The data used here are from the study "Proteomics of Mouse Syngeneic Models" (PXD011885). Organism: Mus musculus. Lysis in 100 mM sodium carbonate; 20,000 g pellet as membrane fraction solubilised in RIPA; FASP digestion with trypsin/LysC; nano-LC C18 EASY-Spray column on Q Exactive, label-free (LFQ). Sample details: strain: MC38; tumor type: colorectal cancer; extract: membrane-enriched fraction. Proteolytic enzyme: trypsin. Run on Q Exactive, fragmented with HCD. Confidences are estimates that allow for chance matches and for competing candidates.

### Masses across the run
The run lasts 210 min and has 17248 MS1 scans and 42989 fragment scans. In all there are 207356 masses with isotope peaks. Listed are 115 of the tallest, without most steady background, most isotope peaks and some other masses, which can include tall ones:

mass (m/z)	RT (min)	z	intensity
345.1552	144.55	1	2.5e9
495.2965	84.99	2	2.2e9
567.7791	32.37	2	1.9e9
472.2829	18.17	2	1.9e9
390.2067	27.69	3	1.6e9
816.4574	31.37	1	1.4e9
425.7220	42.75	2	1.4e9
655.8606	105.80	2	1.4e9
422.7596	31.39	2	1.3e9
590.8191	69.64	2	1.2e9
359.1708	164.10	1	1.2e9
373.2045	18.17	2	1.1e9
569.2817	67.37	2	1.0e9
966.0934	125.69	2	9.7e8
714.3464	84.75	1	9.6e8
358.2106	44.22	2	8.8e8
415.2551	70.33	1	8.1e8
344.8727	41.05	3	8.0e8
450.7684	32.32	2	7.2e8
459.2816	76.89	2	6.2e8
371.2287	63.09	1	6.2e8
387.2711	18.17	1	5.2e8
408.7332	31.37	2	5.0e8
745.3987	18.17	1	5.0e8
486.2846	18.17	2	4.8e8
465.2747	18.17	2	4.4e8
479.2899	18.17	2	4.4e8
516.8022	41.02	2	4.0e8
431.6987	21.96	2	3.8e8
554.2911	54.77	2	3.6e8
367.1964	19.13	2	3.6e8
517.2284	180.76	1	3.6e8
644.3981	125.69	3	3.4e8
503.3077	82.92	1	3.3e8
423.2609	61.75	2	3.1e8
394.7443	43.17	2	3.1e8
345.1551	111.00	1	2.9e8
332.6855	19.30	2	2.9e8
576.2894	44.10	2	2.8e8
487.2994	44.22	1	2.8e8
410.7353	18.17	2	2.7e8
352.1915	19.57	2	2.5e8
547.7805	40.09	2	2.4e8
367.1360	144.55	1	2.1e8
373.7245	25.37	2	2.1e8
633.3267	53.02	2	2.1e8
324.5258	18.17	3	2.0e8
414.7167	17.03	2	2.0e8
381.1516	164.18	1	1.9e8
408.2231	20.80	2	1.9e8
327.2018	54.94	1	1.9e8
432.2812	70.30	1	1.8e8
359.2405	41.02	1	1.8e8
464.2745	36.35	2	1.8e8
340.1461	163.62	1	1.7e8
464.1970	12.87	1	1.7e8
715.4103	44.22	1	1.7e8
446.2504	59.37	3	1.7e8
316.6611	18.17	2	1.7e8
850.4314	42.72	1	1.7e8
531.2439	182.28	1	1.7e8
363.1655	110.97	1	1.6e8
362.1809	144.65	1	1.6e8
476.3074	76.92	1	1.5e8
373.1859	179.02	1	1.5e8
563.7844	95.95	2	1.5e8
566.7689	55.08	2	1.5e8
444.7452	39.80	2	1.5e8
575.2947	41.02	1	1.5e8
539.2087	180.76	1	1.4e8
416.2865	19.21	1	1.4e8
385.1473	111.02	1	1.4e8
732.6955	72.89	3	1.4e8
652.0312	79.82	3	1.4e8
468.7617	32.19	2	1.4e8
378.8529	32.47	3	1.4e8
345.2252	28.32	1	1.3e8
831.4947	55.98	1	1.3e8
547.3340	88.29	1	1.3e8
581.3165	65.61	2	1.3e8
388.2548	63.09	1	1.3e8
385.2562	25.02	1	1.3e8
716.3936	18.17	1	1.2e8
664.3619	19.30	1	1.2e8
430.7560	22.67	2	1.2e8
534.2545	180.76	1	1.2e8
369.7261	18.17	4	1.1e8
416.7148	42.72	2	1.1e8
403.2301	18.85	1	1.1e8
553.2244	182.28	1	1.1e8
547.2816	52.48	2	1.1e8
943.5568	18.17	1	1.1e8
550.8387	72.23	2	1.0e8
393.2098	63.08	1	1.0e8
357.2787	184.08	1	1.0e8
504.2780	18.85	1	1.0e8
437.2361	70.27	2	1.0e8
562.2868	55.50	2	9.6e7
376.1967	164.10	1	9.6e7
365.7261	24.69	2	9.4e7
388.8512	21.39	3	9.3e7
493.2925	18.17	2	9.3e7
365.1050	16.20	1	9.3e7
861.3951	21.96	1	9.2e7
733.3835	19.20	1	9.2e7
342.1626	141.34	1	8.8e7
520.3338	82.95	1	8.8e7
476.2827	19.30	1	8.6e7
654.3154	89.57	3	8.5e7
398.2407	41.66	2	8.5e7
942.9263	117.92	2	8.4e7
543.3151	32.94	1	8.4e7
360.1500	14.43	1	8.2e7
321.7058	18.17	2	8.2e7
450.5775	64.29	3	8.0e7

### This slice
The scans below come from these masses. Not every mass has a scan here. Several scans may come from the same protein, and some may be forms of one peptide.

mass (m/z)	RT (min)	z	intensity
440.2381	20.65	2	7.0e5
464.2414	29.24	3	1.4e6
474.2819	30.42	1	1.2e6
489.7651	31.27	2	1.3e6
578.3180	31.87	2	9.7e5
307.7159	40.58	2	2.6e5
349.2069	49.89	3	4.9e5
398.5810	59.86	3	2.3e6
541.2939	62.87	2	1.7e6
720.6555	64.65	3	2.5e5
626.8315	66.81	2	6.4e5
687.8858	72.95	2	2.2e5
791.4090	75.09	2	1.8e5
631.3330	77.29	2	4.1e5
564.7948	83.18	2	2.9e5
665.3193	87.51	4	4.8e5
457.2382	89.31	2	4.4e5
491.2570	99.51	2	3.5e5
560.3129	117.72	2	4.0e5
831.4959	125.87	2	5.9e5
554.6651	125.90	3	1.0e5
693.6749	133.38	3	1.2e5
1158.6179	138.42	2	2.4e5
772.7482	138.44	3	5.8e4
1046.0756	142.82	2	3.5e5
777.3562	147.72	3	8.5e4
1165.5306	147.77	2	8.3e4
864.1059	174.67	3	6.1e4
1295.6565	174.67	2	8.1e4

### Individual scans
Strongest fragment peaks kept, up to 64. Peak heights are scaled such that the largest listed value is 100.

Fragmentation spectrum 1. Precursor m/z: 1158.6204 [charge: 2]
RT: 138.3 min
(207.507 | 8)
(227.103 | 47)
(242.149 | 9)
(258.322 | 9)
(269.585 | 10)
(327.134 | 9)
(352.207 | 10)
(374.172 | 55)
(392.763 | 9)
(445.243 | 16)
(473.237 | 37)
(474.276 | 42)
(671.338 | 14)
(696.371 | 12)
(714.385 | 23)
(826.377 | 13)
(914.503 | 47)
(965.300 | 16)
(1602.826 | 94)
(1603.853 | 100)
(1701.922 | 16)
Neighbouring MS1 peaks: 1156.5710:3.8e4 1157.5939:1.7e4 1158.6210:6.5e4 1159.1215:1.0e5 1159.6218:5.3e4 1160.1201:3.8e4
Interpreted peaks: 227.10 = int. PE | 242.15 = b2 | 374.17 = int. PEF | 473.24 = int. PEFV | 474.28 = y4 | 696.37 = b6-H2O | 714.39 = b6 | 914.50 = y8 | 1701.92 = y15
Proposed peptides:
* QLPEFVPLDYSIPTEIPVMK	fairly high
From: Large ribosomal subunit protein mL65 (Mrps30, Q9D0G0)

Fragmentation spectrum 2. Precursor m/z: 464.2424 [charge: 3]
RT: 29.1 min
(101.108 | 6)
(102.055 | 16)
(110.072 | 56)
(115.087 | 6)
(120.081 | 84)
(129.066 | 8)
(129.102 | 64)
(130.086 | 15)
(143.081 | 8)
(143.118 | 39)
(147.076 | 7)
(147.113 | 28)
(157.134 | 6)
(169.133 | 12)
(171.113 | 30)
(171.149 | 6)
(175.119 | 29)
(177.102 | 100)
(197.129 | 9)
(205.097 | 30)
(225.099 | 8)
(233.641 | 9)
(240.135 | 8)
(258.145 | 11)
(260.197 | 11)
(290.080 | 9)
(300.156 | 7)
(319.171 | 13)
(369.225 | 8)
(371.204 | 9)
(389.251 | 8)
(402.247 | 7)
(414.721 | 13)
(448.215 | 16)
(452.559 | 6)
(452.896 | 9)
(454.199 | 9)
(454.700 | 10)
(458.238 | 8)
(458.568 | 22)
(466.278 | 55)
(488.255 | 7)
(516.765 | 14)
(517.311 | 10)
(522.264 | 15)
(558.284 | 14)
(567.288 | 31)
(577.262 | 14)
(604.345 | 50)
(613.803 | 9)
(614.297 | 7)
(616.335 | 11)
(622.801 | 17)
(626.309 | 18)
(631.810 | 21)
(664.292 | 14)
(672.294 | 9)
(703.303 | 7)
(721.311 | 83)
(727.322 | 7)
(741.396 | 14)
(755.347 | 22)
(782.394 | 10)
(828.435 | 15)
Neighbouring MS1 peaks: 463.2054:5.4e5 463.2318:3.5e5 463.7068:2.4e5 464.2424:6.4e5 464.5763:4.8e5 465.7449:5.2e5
Interpreted peaks: 101.11 = a1 | 102.06 = imm. E | 110.07 = imm. H | 120.08 = imm. F | 175.12 = y1 | 240.14 = b2-H2O | 258.15 = b2 | 371.20 = y6^2+ | 389.25 = y3 | 414.72 = y7^2+ | 458.24 = prec-H2O^3+ | 458.57 = prec-NH3^3+ | 488.26 = y8^2+ | 516.77 = y9^2+ | 517.31 = y4 | 558.28 = b10^2+ | 567.29 = y10^2+ | 604.35 = y5 | 622.80 = y11-H2O^2+ | 631.81 = y11^2+ | 741.40 = y6 | 828.44 = y7
Proposed peptides:
* KETGFSHSQITR	high
From: Calcineurin B homologous protein 1 (Chp1, P61022)

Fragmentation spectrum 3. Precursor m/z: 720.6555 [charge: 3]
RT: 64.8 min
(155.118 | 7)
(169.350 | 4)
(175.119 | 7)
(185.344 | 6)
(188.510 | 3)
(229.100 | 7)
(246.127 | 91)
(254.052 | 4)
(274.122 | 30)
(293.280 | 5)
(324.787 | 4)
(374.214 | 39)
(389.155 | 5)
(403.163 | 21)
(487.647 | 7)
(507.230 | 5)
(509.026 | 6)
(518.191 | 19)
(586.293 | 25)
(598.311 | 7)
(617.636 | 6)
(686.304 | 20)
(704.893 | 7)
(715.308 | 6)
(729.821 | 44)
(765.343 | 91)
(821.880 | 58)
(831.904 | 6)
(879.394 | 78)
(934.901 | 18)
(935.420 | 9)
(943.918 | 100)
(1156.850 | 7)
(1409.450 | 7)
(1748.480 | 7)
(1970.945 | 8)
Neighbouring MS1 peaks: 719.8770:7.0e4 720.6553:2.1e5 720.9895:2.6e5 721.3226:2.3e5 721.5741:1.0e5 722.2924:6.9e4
Interpreted peaks: 175.12 = y1 | 246.13 = a2 | 274.12 = b2 | 374.21 = y3 | 403.16 = b3 | 518.19 = b4 | 586.29 = y5 | 686.30 = y12^2+ | 729.82 = y13^2+ | 765.34 = y14^2+ | 821.88 = y15^2+ | 879.39 = y16^2+ | 943.92 = y17^2+
Proposed peptides:
* C[Carbamidomethyl]LEDLASGRPEC[Carbamidomethyl]GEPDAQR	high
From: Nuclear pore complex protein Nup85 (Nup85, Q8R480)

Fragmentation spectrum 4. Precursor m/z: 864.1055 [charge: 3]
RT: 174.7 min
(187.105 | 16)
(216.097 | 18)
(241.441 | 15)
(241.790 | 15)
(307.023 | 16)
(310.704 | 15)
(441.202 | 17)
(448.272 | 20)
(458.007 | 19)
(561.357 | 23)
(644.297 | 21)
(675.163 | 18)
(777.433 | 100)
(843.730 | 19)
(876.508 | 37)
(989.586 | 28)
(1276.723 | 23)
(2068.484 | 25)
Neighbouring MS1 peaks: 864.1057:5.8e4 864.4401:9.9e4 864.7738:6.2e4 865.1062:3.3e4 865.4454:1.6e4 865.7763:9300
Interpreted peaks: 187.11 = int. VS | 216.10 = b3 | 448.27 = y4 | 561.36 = y5 | 777.43 = y7 | 876.51 = y8 | 989.59 = y9
Proposed peptides:
* SGAMILDAWESPLDDLVSELSTIK	fairly high
From: Prolactin-2C2 (Prl2c2, P04095) (or a close relative)

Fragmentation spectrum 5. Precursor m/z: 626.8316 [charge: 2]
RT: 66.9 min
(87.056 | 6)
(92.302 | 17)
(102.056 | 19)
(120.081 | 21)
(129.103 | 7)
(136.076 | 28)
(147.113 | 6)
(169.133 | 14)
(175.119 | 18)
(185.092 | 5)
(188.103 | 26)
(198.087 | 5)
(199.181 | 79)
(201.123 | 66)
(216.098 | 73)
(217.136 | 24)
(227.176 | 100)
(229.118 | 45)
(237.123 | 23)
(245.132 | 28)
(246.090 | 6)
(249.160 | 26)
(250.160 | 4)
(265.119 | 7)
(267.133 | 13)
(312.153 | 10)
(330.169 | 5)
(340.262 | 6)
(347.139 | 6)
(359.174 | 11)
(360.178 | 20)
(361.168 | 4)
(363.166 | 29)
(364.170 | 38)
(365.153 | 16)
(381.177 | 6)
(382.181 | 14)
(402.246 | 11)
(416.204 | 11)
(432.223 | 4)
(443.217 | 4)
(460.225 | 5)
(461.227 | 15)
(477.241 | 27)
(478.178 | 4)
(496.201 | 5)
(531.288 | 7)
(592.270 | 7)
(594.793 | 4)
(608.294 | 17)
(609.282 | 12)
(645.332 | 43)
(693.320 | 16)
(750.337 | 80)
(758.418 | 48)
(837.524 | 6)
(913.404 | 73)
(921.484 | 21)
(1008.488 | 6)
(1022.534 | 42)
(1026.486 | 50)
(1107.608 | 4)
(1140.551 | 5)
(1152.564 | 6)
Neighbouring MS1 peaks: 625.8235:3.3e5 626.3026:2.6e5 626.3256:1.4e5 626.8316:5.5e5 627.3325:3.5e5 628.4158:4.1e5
Interpreted peaks: 136.08 = imm. Y | 175.12 = y1 | 199.18 = a2 | 227.18 = b2 | 340.26 = b3 | 477.24 = y5 | 592.27 = y6 | 693.32 = y7 | 750.34 = y8 | 758.42 = b7-H2O | 913.40 = y9 | 1026.49 = y10
Proposed peptides:
* ILLYGTDGSGTR	high
From: Glucosaminyl-phosphatidylinositol-acyltransferase PIGW (Pigw, Q8C398)

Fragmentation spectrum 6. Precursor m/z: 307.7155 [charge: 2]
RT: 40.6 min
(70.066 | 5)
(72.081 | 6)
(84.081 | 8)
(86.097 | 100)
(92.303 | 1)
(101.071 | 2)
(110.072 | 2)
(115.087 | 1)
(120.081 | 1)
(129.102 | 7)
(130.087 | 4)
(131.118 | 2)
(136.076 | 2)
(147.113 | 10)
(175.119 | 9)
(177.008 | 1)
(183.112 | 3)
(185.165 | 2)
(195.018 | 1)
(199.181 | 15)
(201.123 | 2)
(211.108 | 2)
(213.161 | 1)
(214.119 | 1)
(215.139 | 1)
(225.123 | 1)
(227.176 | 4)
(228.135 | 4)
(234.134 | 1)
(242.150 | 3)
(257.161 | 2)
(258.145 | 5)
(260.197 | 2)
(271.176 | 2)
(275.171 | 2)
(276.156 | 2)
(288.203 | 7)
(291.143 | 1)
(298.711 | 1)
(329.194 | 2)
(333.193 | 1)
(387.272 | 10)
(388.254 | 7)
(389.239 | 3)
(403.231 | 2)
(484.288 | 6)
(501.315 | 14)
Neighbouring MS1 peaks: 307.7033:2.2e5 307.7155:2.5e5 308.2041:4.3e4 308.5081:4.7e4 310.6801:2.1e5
Interpreted peaks: no assignments
Proposed peptides: unassigned

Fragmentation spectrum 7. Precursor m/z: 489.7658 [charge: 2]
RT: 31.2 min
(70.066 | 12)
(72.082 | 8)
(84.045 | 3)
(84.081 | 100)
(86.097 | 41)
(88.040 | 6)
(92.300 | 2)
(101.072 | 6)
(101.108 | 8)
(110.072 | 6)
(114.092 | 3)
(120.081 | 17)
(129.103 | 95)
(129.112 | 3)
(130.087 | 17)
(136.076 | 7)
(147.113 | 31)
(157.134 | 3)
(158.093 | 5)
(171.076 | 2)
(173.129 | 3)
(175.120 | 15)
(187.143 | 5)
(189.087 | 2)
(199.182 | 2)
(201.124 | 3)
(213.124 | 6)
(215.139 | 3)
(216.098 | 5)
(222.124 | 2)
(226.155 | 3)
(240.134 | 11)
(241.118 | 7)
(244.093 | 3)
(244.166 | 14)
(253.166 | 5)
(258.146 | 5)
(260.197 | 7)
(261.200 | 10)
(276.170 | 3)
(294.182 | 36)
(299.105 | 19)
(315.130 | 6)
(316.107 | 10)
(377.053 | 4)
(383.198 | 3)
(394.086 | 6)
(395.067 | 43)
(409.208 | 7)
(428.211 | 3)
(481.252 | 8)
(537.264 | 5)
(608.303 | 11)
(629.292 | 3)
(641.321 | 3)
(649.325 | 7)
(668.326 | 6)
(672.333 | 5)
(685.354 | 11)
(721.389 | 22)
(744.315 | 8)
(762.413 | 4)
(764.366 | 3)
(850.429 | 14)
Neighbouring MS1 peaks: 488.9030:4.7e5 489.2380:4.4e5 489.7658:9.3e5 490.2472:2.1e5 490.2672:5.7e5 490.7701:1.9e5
Interpreted peaks: 84.05 = imm. E-H2O | 84.08 = imm. K-NH3 | 86.10 = imm. L/I | 101.11 = a1 | 129.11 = imm. R | 158.09 = y1-NH3 | 175.12 = y1 | 213.12 = b4-NH3^2+ | 240.13 = b2-H2O | 241.12 = b2-NH3 | 258.15 = b2 | 276.17 = y2 | 481.25 = prec-NH3^2+ | 537.26 = y5 | 608.30 = y6 | 685.35 = b7-H2O | 721.39 = y7 | 850.43 = y8
Proposed peptides:
* KELASSSTR	high
From: Collagen alpha-1(XVII) chain (Col17a1, Q07563)

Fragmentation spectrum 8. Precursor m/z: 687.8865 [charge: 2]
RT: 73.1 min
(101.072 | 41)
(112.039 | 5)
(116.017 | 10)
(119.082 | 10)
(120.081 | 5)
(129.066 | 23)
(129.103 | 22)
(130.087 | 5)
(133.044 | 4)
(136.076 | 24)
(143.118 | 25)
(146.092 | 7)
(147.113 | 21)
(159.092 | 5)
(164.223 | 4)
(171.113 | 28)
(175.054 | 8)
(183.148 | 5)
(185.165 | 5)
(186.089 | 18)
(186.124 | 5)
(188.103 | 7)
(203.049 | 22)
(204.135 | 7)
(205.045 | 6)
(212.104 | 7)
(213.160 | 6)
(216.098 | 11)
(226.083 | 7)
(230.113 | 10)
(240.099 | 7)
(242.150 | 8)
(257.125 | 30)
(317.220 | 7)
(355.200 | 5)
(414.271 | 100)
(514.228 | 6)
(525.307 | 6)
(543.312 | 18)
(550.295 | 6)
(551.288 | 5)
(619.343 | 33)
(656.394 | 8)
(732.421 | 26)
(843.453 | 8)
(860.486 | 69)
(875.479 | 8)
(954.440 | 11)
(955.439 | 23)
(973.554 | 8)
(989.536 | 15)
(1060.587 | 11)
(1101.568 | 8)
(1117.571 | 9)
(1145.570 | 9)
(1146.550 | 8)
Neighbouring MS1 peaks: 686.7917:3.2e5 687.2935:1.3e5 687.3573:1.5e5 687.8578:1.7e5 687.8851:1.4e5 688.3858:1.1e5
Interpreted peaks: 101.07 = imm. Q | 129.10 = y1-H2O | 130.09 = y1-NH3 | 143.12 = a2 | 147.11 = y1 | 171.11 = b2 | 619.34 = y6 | 732.42 = y7 | 843.45 = b9 | 860.49 = y8 | 973.55 = y9 | 1060.59 = y10
Proposed peptides:
* GLGSSIQLSANTVK	high
From: Adhesion G protein-coupled receptor L2 (Adgrl2, Q8JZZ7)
Apparently also in the isolation window: AGQQEGFLEPGLK/2 at m/z 687.36, with 129.07 = b2 | 257.13 = b3 | 317.22 = y3 | 414.27 = y4 | 543.31 = y5 | 656.39 = y6

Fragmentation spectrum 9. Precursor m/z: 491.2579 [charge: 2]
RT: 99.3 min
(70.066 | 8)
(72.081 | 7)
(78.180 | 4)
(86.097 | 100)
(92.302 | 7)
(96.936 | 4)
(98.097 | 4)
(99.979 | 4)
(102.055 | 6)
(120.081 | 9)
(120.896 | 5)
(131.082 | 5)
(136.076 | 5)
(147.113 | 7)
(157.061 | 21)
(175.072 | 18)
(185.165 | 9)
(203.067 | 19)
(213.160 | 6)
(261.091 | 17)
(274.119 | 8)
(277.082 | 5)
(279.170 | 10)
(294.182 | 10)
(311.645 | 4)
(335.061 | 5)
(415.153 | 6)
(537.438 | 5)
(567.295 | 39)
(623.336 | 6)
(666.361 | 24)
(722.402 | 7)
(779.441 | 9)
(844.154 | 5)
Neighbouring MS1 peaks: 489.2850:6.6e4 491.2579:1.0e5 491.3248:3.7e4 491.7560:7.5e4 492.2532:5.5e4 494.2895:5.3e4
Interpreted peaks: 72.08 = imm. V | 86.10 = imm. L/I | 120.08 = imm. F | 147.11 = y1 | 175.07 = a2 | 185.17 = int. LV-CO | 203.07 = b2 | 213.16 = int. LV | 274.12 = int. SW | 294.18 = y2 | 567.30 = y4 | 666.36 = y5 | 779.44 = y6
Proposed peptides:
* SDLVSWFK	high
From: Nardilysin (Nrdc, Q8BHG1)

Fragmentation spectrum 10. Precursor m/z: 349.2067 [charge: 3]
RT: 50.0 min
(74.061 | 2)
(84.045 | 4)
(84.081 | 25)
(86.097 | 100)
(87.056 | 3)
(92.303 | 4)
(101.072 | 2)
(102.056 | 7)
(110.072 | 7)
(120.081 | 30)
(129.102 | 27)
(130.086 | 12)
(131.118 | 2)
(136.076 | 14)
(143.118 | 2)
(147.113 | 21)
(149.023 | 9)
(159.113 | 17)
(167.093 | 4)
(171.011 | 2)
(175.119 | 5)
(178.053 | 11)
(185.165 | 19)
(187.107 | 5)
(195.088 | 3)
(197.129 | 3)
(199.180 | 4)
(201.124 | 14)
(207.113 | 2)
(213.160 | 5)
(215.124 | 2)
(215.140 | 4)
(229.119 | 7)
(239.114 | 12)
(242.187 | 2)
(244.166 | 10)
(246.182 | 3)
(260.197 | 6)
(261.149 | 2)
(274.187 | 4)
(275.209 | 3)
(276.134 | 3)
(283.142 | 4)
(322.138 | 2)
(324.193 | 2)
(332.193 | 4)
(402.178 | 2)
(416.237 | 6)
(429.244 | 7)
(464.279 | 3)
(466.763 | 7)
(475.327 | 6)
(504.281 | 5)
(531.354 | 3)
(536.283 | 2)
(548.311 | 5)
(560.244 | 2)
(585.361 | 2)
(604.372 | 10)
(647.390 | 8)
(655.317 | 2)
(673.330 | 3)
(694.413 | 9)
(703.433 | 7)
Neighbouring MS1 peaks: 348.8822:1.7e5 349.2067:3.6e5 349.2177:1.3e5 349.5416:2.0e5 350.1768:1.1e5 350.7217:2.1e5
Interpreted peaks: 74.06 = y1^2+ | 84.08 = imm. K-NH3 | 86.10 = imm. L/I | 110.07 = imm. H | 129.10 = y1-H2O | 130.09 = y1-NH3 | 136.08 = imm. Y | 147.11 = y1 | 197.13 = b2-H2O | 215.14 = b2 | 242.19 = y2-H2O | 260.20 = y2 | 322.14 = int. YSA | 402.18 = int. THY | 416.24 = y7^2+ | 466.76 = y8^2+ | 531.35 = y5 | 655.32 = b6-H2O | 673.33 = b6 | 694.41 = y6
Proposed peptides:
* LTHYSALLK	high
From: Prolactin-2C2 (Prl2c2, P04095)

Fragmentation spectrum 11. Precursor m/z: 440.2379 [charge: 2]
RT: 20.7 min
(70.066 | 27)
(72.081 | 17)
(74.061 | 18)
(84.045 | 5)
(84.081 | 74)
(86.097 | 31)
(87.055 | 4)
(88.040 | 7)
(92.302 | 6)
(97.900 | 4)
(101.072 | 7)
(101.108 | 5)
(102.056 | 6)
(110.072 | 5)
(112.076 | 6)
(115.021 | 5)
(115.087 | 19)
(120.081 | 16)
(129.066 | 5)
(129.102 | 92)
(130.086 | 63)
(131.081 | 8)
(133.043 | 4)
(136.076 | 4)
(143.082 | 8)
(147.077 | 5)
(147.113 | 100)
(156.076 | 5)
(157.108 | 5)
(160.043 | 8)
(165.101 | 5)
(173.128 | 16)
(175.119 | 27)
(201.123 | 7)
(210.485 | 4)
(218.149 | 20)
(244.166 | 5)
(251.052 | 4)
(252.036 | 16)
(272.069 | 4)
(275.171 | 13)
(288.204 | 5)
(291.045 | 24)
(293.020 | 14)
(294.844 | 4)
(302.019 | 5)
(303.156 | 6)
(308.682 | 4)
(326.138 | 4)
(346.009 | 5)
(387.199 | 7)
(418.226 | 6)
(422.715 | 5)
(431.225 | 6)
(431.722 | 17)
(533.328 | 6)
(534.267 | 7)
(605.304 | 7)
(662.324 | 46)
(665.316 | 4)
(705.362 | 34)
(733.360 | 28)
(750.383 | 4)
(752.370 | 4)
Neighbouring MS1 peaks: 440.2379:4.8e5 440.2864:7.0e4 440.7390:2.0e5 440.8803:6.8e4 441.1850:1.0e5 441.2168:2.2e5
Interpreted peaks: 74.06 = imm. T | 84.05 = imm. E-H2O | 84.08 = imm. K-NH3 | 101.07 = int. AG-CO | 101.11 = imm. K | 102.06 = imm. E | 120.08 = imm. F | 129.07 = int. AG | 129.10 = y1-H2O | 130.09 = y1-NH3 | 147.11 = y1 | 201.12 = y2-NH3 | 218.15 = y2 | 275.17 = y3 | 303.16 = b5^2+ | 387.20 = b3 | 431.72 = prec-NH3^2+ | 534.27 = b4 | 605.30 = b5 | 662.32 = b6 | 705.36 = y7-H2O | 733.36 = b7
Proposed peptides:
* RTEFAGAK	high
From: Mitochondrial import inner membrane translocase subunit TIM44 (Timm44, O35857)

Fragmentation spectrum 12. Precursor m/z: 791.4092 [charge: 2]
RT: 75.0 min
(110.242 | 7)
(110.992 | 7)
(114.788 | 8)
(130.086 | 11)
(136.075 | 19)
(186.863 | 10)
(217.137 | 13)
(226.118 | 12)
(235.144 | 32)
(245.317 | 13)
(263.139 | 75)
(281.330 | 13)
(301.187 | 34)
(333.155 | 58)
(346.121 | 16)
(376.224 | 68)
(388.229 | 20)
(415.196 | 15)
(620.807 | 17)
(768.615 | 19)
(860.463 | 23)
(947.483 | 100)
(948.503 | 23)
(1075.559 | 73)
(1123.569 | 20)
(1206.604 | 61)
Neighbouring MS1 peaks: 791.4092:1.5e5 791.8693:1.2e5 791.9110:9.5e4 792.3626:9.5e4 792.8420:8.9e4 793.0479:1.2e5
Interpreted peaks: 136.08 = imm. Y | 235.14 = a2 | 263.14 = b2 | 376.22 = b3 | 388.23 = y3 | 860.46 = y8 | 947.48 = y9 | 1075.56 = y10 | 1206.60 = y11
Proposed peptides:
* VYLMQSSGQSIVNR	fairly high
From: ATP-binding cassette sub-family B member 10, mitochondrial (Abcb10, Q9JI39)

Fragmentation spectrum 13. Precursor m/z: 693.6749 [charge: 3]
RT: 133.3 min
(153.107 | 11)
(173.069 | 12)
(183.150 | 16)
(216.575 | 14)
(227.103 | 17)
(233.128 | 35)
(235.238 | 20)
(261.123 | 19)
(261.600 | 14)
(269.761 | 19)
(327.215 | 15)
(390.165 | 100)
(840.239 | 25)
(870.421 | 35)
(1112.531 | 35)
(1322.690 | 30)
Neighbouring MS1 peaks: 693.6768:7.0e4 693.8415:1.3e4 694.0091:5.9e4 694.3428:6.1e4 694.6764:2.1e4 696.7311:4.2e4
Interpreted peaks: no assignments
Proposed peptides: unknown

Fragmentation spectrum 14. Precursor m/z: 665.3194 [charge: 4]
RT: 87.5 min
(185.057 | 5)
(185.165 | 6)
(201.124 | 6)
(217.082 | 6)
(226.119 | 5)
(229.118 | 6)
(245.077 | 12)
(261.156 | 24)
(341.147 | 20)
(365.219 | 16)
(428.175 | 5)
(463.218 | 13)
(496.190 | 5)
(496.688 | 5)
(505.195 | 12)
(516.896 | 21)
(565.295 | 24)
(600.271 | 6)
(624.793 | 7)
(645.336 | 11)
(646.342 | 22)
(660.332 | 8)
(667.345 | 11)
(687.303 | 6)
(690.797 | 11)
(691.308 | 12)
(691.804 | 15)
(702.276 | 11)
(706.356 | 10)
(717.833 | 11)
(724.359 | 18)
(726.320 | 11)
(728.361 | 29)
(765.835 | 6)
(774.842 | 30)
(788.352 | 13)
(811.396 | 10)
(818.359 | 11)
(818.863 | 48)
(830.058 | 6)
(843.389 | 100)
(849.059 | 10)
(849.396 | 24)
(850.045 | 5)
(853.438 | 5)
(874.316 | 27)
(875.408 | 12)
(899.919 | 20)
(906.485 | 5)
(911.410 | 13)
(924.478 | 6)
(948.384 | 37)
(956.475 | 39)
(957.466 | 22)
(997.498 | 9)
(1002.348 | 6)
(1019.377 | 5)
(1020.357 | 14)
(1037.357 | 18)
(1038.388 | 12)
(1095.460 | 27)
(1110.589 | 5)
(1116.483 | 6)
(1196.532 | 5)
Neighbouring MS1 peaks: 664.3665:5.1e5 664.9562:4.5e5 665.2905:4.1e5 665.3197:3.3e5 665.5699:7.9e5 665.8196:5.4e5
Interpreted peaks: 226.12 = int. PAG | 261.16 = y2 | 341.15 = int. PAGD | 463.22 = y4 | 496.19 = int. FC[Carbamidomethyl]TS | 516.90 = y14^3+ | 600.27 = y5 | 687.30 = y6 | 690.80 = y12^2+ | 706.36 = b7-H2O | 724.36 = b7 | 726.32 = y13^2+ | 765.84 = y14-H2O^2+ | 774.84 = y14^2+ | 788.35 = y7 | 818.36 = y15^2+ | 830.06 = y23^3+ | 849.06 = y24^3+ | 849.40 = y24^3+ isotope | 911.41 = y17^2+ | 924.48 = b9 | 948.38 = y8 | 1095.46 = y9 | 1110.59 = b11
Proposed peptides:
* LGSSIEHISVSPAGDLFC[Carbamidomethyl]TSHSDNK	high
From: WD repeat-containing protein 75 (Wdr75, Q3U821)

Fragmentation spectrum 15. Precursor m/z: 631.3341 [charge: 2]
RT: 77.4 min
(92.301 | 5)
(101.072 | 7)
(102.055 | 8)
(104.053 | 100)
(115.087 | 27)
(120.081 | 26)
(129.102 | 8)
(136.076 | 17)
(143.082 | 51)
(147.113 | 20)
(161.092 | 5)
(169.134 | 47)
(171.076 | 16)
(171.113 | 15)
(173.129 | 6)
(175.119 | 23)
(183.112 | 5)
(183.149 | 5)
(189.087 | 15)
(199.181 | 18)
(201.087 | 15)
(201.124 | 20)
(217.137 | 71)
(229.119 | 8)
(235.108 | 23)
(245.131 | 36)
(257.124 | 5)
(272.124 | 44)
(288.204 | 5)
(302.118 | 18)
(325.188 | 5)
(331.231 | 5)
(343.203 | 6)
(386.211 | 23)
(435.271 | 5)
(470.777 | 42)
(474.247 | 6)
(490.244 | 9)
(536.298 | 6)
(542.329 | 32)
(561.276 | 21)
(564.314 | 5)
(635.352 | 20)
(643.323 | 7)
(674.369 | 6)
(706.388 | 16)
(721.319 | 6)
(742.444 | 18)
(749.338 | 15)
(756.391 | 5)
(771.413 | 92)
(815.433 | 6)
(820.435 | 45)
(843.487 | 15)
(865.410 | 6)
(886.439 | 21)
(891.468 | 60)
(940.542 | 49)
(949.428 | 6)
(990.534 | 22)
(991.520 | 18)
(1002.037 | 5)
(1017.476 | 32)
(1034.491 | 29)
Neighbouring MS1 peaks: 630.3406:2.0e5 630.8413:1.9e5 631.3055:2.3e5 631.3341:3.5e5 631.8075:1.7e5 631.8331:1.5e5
Interpreted peaks: 102.06 = imm. E | 115.09 = a2 | 120.08 = imm. F | 143.08 = b2 | 175.12 = y1 | 257.12 = int. ANA | 272.12 = b3 | 288.20 = y2 | 435.27 = y3 | 564.31 = y4 | 635.35 = y5 | 706.39 = y6 | 820.44 = y7 | 891.47 = y8 | 990.53 = y9
Proposed peptides:
* AAEVANAAEFIR	high
From: ATP-binding cassette sub-family B member 10, mitochondrial (Abcb10, Q9JI39)
Apparently also in the isolation window: LMMDPLSGQNR/2 at m/z 631.31, with 245.13 = b2 | 561.28 = y5 | 771.41 = y7 | 886.44 = y8 | 1017.48 = y9

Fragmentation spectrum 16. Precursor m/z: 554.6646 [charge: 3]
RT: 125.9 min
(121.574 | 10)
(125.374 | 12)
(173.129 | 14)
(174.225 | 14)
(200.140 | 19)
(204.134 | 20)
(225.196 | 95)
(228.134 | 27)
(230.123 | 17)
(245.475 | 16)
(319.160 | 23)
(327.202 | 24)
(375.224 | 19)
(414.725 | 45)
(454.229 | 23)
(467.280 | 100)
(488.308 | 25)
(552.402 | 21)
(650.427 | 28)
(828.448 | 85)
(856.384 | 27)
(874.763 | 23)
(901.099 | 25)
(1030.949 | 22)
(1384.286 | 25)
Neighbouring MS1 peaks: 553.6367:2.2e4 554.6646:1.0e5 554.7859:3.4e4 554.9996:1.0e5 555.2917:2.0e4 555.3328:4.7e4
Interpreted peaks: 200.14 = a2 | 228.13 = b2 | 327.20 = b3 | 375.22 = y3 | 414.73 = y7^2+ | 454.23 = int. PENL | 488.31 = y4 | 650.43 = b6 | 828.45 = y7
Proposed peptides:
* NLVPLLLAPENLVEK	fairly high
From: Atlastin-2 (Atl2, Q6PA06)

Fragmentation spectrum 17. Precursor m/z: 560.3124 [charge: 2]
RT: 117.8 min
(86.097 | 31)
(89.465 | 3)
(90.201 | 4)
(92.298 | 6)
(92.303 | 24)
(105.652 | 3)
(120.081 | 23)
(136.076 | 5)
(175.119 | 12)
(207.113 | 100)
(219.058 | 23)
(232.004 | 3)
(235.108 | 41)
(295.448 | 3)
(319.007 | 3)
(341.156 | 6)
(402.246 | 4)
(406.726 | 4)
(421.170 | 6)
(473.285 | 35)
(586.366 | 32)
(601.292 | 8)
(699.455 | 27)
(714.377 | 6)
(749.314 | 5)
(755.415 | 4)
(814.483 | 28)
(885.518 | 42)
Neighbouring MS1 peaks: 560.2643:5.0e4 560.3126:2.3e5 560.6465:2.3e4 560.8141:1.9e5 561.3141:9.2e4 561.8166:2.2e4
Interpreted peaks: 86.10 = imm. L/I | 120.08 = imm. F | 175.12 = y1 | 207.11 = a2 | 235.11 = b2 | 402.25 = y3 | 421.17 = b4 | 473.29 = y4 | 586.37 = y5 | 699.46 = y6 | 814.48 = y7 | 885.52 = y8
Proposed peptides:
* SFADLIANLR	high
From: ATP-binding cassette sub-family C member 4 (Abcc4, E9Q236)

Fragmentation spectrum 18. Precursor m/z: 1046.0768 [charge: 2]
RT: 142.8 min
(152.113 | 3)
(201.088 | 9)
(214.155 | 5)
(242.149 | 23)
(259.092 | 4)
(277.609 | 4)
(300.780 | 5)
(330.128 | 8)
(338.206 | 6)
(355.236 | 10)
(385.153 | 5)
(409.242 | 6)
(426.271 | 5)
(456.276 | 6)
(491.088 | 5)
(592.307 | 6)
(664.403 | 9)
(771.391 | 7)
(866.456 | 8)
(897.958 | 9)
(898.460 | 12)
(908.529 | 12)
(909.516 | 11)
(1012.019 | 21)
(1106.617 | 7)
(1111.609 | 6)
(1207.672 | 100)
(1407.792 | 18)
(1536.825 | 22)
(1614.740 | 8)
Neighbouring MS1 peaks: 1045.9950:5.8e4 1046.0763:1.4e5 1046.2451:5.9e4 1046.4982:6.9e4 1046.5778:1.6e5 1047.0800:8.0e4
Interpreted peaks: 201.09 = int. AE | 214.16 = a2 | 242.15 = b2 | 259.09 = int. EE | 330.13 = int. AEE | 338.21 = b3-NH3 | 355.24 = b3 | 409.24 = b4-NH3 | 426.27 = b4 | 664.40 = y6 | 771.39 = b7 | 866.46 = b8-H2O | 908.53 = y8 | 1207.67 = y11 | 1407.79 = y13 | 1536.83 = y14
Proposed peptides:
* QLLAEESLPTTPFSFILGK	high
From: WD repeat-containing protein 75 (Wdr75, Q3U821)

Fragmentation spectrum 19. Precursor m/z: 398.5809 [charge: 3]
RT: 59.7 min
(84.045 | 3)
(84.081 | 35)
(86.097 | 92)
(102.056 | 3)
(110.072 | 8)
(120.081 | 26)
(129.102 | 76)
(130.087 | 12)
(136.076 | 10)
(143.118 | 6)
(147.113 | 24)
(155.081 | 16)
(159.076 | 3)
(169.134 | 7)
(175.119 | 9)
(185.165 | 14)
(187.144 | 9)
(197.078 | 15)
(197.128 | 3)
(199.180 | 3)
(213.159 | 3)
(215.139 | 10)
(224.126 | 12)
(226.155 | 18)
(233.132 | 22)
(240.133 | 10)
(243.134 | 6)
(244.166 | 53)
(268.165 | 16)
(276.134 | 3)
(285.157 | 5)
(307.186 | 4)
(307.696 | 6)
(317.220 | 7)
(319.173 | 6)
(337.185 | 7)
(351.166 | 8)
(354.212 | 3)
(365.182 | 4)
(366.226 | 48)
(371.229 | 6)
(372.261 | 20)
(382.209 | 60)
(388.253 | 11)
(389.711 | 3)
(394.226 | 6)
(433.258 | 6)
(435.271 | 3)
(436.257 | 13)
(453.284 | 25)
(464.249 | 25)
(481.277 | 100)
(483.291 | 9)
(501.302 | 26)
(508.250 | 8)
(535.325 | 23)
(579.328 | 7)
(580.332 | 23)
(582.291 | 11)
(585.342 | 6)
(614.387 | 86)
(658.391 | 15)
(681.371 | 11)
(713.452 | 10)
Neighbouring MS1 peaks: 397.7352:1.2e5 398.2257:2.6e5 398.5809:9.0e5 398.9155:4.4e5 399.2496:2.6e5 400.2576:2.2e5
Interpreted peaks: 84.05 = imm. E-H2O | 84.08 = imm. K-NH3 | 86.10 = imm. L/I | 102.06 = imm. E | 129.10 = y1-H2O | 130.09 = y1-NH3 | 147.11 = y1 | 155.08 = b2 | 185.17 = int. VL-CO | 213.16 = int. VL | 215.14 = int. LE-CO | 226.16 = y2-H2O | 243.13 = int. LE | 244.17 = y2 | 268.17 = b3 | 285.16 = int. GLN | 307.70 = y5^2+ | 354.21 = a4 | 365.18 = b4-NH3 | 366.23 = y10^3+ | 371.23 = int. LEK | 372.26 = y3 | 382.21 = b4 | 453.28 = a5 | 464.25 = b5-NH3 | 481.28 = b5 | 483.29 = y4-H2O | 501.30 = y4 | 614.39 = y5 | 713.45 = y6
Proposed peptides:
* PGLNVVLEKPK	high
From: Probable rRNA-processing protein EBP2 (Ebna1bp2, Q9D903)

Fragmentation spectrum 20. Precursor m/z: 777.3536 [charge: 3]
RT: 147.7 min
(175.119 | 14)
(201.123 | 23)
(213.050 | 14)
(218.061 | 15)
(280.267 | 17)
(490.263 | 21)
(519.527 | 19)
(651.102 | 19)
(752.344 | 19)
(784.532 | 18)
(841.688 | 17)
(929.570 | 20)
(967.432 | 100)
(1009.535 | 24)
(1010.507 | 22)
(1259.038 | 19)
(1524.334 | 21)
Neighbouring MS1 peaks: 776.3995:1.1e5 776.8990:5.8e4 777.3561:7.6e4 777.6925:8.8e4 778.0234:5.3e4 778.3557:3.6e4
Interpreted peaks: 175.12 = y1 | 201.12 = int. LS | 218.06 = b2 | 490.26 = y4 | 752.34 = y6 | 967.43 = y9
Proposed peptides:
* GC[Carbamidomethyl]FSDLDLIDNLGSAMMLSDR	fairly high
From: Nuclear pore complex protein Nup85 (Nup85, Q8R480)

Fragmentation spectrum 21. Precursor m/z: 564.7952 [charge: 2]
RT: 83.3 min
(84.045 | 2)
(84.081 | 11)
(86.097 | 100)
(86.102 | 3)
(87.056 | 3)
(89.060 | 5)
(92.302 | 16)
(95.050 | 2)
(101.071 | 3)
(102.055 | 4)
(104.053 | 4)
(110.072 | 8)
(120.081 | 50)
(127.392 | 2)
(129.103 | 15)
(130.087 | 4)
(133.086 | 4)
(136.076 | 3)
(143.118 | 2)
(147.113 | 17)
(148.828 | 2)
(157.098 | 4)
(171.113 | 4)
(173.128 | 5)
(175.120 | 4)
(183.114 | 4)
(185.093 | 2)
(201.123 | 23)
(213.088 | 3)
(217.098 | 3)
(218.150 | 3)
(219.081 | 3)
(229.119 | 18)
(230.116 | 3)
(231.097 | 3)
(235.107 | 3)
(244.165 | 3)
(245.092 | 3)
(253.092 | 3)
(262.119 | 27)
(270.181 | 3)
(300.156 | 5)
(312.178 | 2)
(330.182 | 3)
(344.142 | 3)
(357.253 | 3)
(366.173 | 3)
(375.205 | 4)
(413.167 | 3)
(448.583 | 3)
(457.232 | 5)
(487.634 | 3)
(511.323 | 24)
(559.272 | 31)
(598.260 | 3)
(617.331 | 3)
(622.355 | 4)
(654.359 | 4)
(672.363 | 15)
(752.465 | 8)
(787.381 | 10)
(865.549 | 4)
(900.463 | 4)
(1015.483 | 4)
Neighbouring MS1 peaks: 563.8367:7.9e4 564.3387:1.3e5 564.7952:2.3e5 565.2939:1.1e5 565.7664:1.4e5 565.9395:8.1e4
Interpreted peaks: 84.05 = imm. E-H2O | 84.08 = imm. K-NH3 | 86.10 = imm. L/I | 102.06 = imm. E | 129.10 = y1-H2O | 130.09 = y1-NH3 | 147.11 = y1 | 185.09 = int. PD-CO | 201.12 = a2 | 213.09 = int. PD | 218.15 = y2 | 229.12 = b2 | 413.17 = int. PDEA | 457.23 = b4 | 559.27 = y5 | 672.36 = y6 | 787.38 = y7 | 900.46 = y8 | 1015.48 = y9
Proposed peptides:
* LDLDIPDEAK	high
From: DLG associated protein 5 (Dlgap5, A0A0R4J0G7)

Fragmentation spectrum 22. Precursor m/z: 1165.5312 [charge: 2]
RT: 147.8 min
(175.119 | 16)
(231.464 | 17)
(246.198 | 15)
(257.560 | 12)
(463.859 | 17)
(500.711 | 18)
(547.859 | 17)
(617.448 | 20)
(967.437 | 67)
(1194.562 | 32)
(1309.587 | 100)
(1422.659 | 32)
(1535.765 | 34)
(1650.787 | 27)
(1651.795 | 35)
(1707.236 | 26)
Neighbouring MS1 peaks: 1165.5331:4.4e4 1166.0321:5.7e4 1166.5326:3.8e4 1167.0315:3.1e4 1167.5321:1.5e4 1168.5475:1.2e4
Interpreted peaks: 175.12 = y1 | 967.44 = y9 | 1194.56 = y11 | 1309.59 = y12 | 1422.66 = y13 | 1535.77 = y14 | 1650.79 = y15 | 1651.80 = y15 isotope
Proposed peptides:
* GC[Carbamidomethyl]FSDLDLIDNLGSAMMLSDR	fairly high
From: Nuclear pore complex protein Nup85 (Nup85, Q8R480)

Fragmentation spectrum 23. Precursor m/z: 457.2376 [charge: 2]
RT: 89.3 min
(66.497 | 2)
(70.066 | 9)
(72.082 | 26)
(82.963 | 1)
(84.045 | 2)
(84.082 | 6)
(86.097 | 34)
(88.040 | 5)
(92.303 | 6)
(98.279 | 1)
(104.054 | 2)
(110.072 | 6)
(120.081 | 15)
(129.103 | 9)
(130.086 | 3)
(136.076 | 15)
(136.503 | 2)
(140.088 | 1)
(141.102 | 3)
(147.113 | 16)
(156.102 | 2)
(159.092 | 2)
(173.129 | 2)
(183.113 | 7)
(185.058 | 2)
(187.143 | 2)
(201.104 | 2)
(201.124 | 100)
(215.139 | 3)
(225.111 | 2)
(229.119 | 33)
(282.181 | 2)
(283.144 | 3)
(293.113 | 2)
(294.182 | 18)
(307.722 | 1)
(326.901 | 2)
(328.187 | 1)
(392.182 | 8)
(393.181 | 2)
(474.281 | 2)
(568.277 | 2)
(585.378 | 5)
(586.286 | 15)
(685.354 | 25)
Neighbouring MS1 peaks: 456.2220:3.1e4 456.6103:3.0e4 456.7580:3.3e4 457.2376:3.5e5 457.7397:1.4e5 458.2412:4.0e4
Interpreted peaks: 72.08 = imm. V | 84.05 = imm. E-H2O | 84.08 = imm. K-NH3 | 86.10 = imm. L/I | 88.04 = a1 | 120.08 = imm. F | 129.10 = y1-H2O | 130.09 = y1-NH3 | 136.08 = imm. Y | 147.11 = y1 | 201.12 = a2 | 229.12 = b2 | 293.11 = int. EY | 294.18 = y2 | 328.19 = b3 | 392.18 = int. VEY | 568.28 = y4-H2O | 586.29 = y4 | 685.35 = y5
Proposed peptides:
* DLVEYFK	fairly high
From: Atlastin-2 (Atl2, Q6PA06)

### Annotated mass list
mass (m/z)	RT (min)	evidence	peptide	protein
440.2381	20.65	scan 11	RTEFAGAK	Timm44
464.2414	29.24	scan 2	KETGFSHSQITR	Chp1
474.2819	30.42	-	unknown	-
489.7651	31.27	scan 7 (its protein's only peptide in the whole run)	KELASSSTR	Col17a1 (rests on one peptide)
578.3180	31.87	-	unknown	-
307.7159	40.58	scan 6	unknown	-
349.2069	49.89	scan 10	LTHYSALLK	Prl2c2
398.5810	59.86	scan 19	PGLNVVLEKPK	Ebna1bp2
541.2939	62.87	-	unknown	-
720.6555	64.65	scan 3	C[Carbamidomethyl]LEDLASGRPEC[Carbamidomethyl]GEPDAQR	Nup85
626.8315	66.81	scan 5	ILLYGTDGSGTR	Pigw
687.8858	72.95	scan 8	GLGSSIQLSANTVK	Adgrl2
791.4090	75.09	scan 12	VYLMQSSGQSIVNR	Abcb10
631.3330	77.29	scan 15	AAEVANAAEFIR	Abcb10
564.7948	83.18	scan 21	LDLDIPDEAK	Dlgap5
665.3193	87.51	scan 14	LGSSIEHISVSPAGDLFC[Carbamidomethyl]TSHSDNK	Wdr75
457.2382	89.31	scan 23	DLVEYFK	Atl2
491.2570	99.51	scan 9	SDLVSWFK	Nrdc
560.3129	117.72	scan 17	SFADLIANLR	Abcc4
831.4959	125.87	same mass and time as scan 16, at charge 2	NLVPLLLAPENLVEK	Atl2
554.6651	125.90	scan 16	NLVPLLLAPENLVEK	Atl2
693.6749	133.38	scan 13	unknown	-
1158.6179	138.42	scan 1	QLPEFVPLDYSIPTEIPVMK	Mrps30
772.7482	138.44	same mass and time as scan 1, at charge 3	QLPEFVPLDYSIPTEIPVMK	Mrps30
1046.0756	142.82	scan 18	QLLAEESLPTTPFSFILGK	Wdr75
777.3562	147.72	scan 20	GC[Carbamidomethyl]FSDLDLIDNLGSAMMLSDR	Nup85
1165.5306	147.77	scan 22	GC[Carbamidomethyl]FSDLDLIDNLGSAMMLSDR	Nup85
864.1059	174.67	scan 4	SGAMILDAWESPLDDLVSELSTIK	Prl2c2 (or a close relative)
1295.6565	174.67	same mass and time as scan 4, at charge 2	SGAMILDAWESPLDDLVSELSTIK	Prl2c2 (or a close relative)

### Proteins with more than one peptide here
- Scans 3, 20 and 22: 2 peptides of Nuclear pore complex protein Nup85 (Nup85, Q8R480). These scans cover residues 514-534 and 603-621 of its 656 residues.
- Scans 4 and 10: 2 peptides of Prolactin-2C2 (Prl2c2, P04095). These scans cover residues 103-135 of its 224 residues. 1 of the peptides could also come from a close relative.
- Scans 12 and 15: 2 peptides of ATP-binding cassette sub-family B member 10, mitochondrial (Abcb10, Q9JI39). These scans cover residues 198-211 and 571-582 of its 715 residues.
- Scans 14 and 18: 2 peptides of WD repeat-containing protein 75 (Wdr75, Q3U821). These scans cover residues 288-312 and 682-700 of its 830 residues.
- Scans 16 and 23: 2 peptides of Atlastin-2 (Atl2, Q6PA06). These scans cover residues 326-340 and 351-357 of its 583 residues.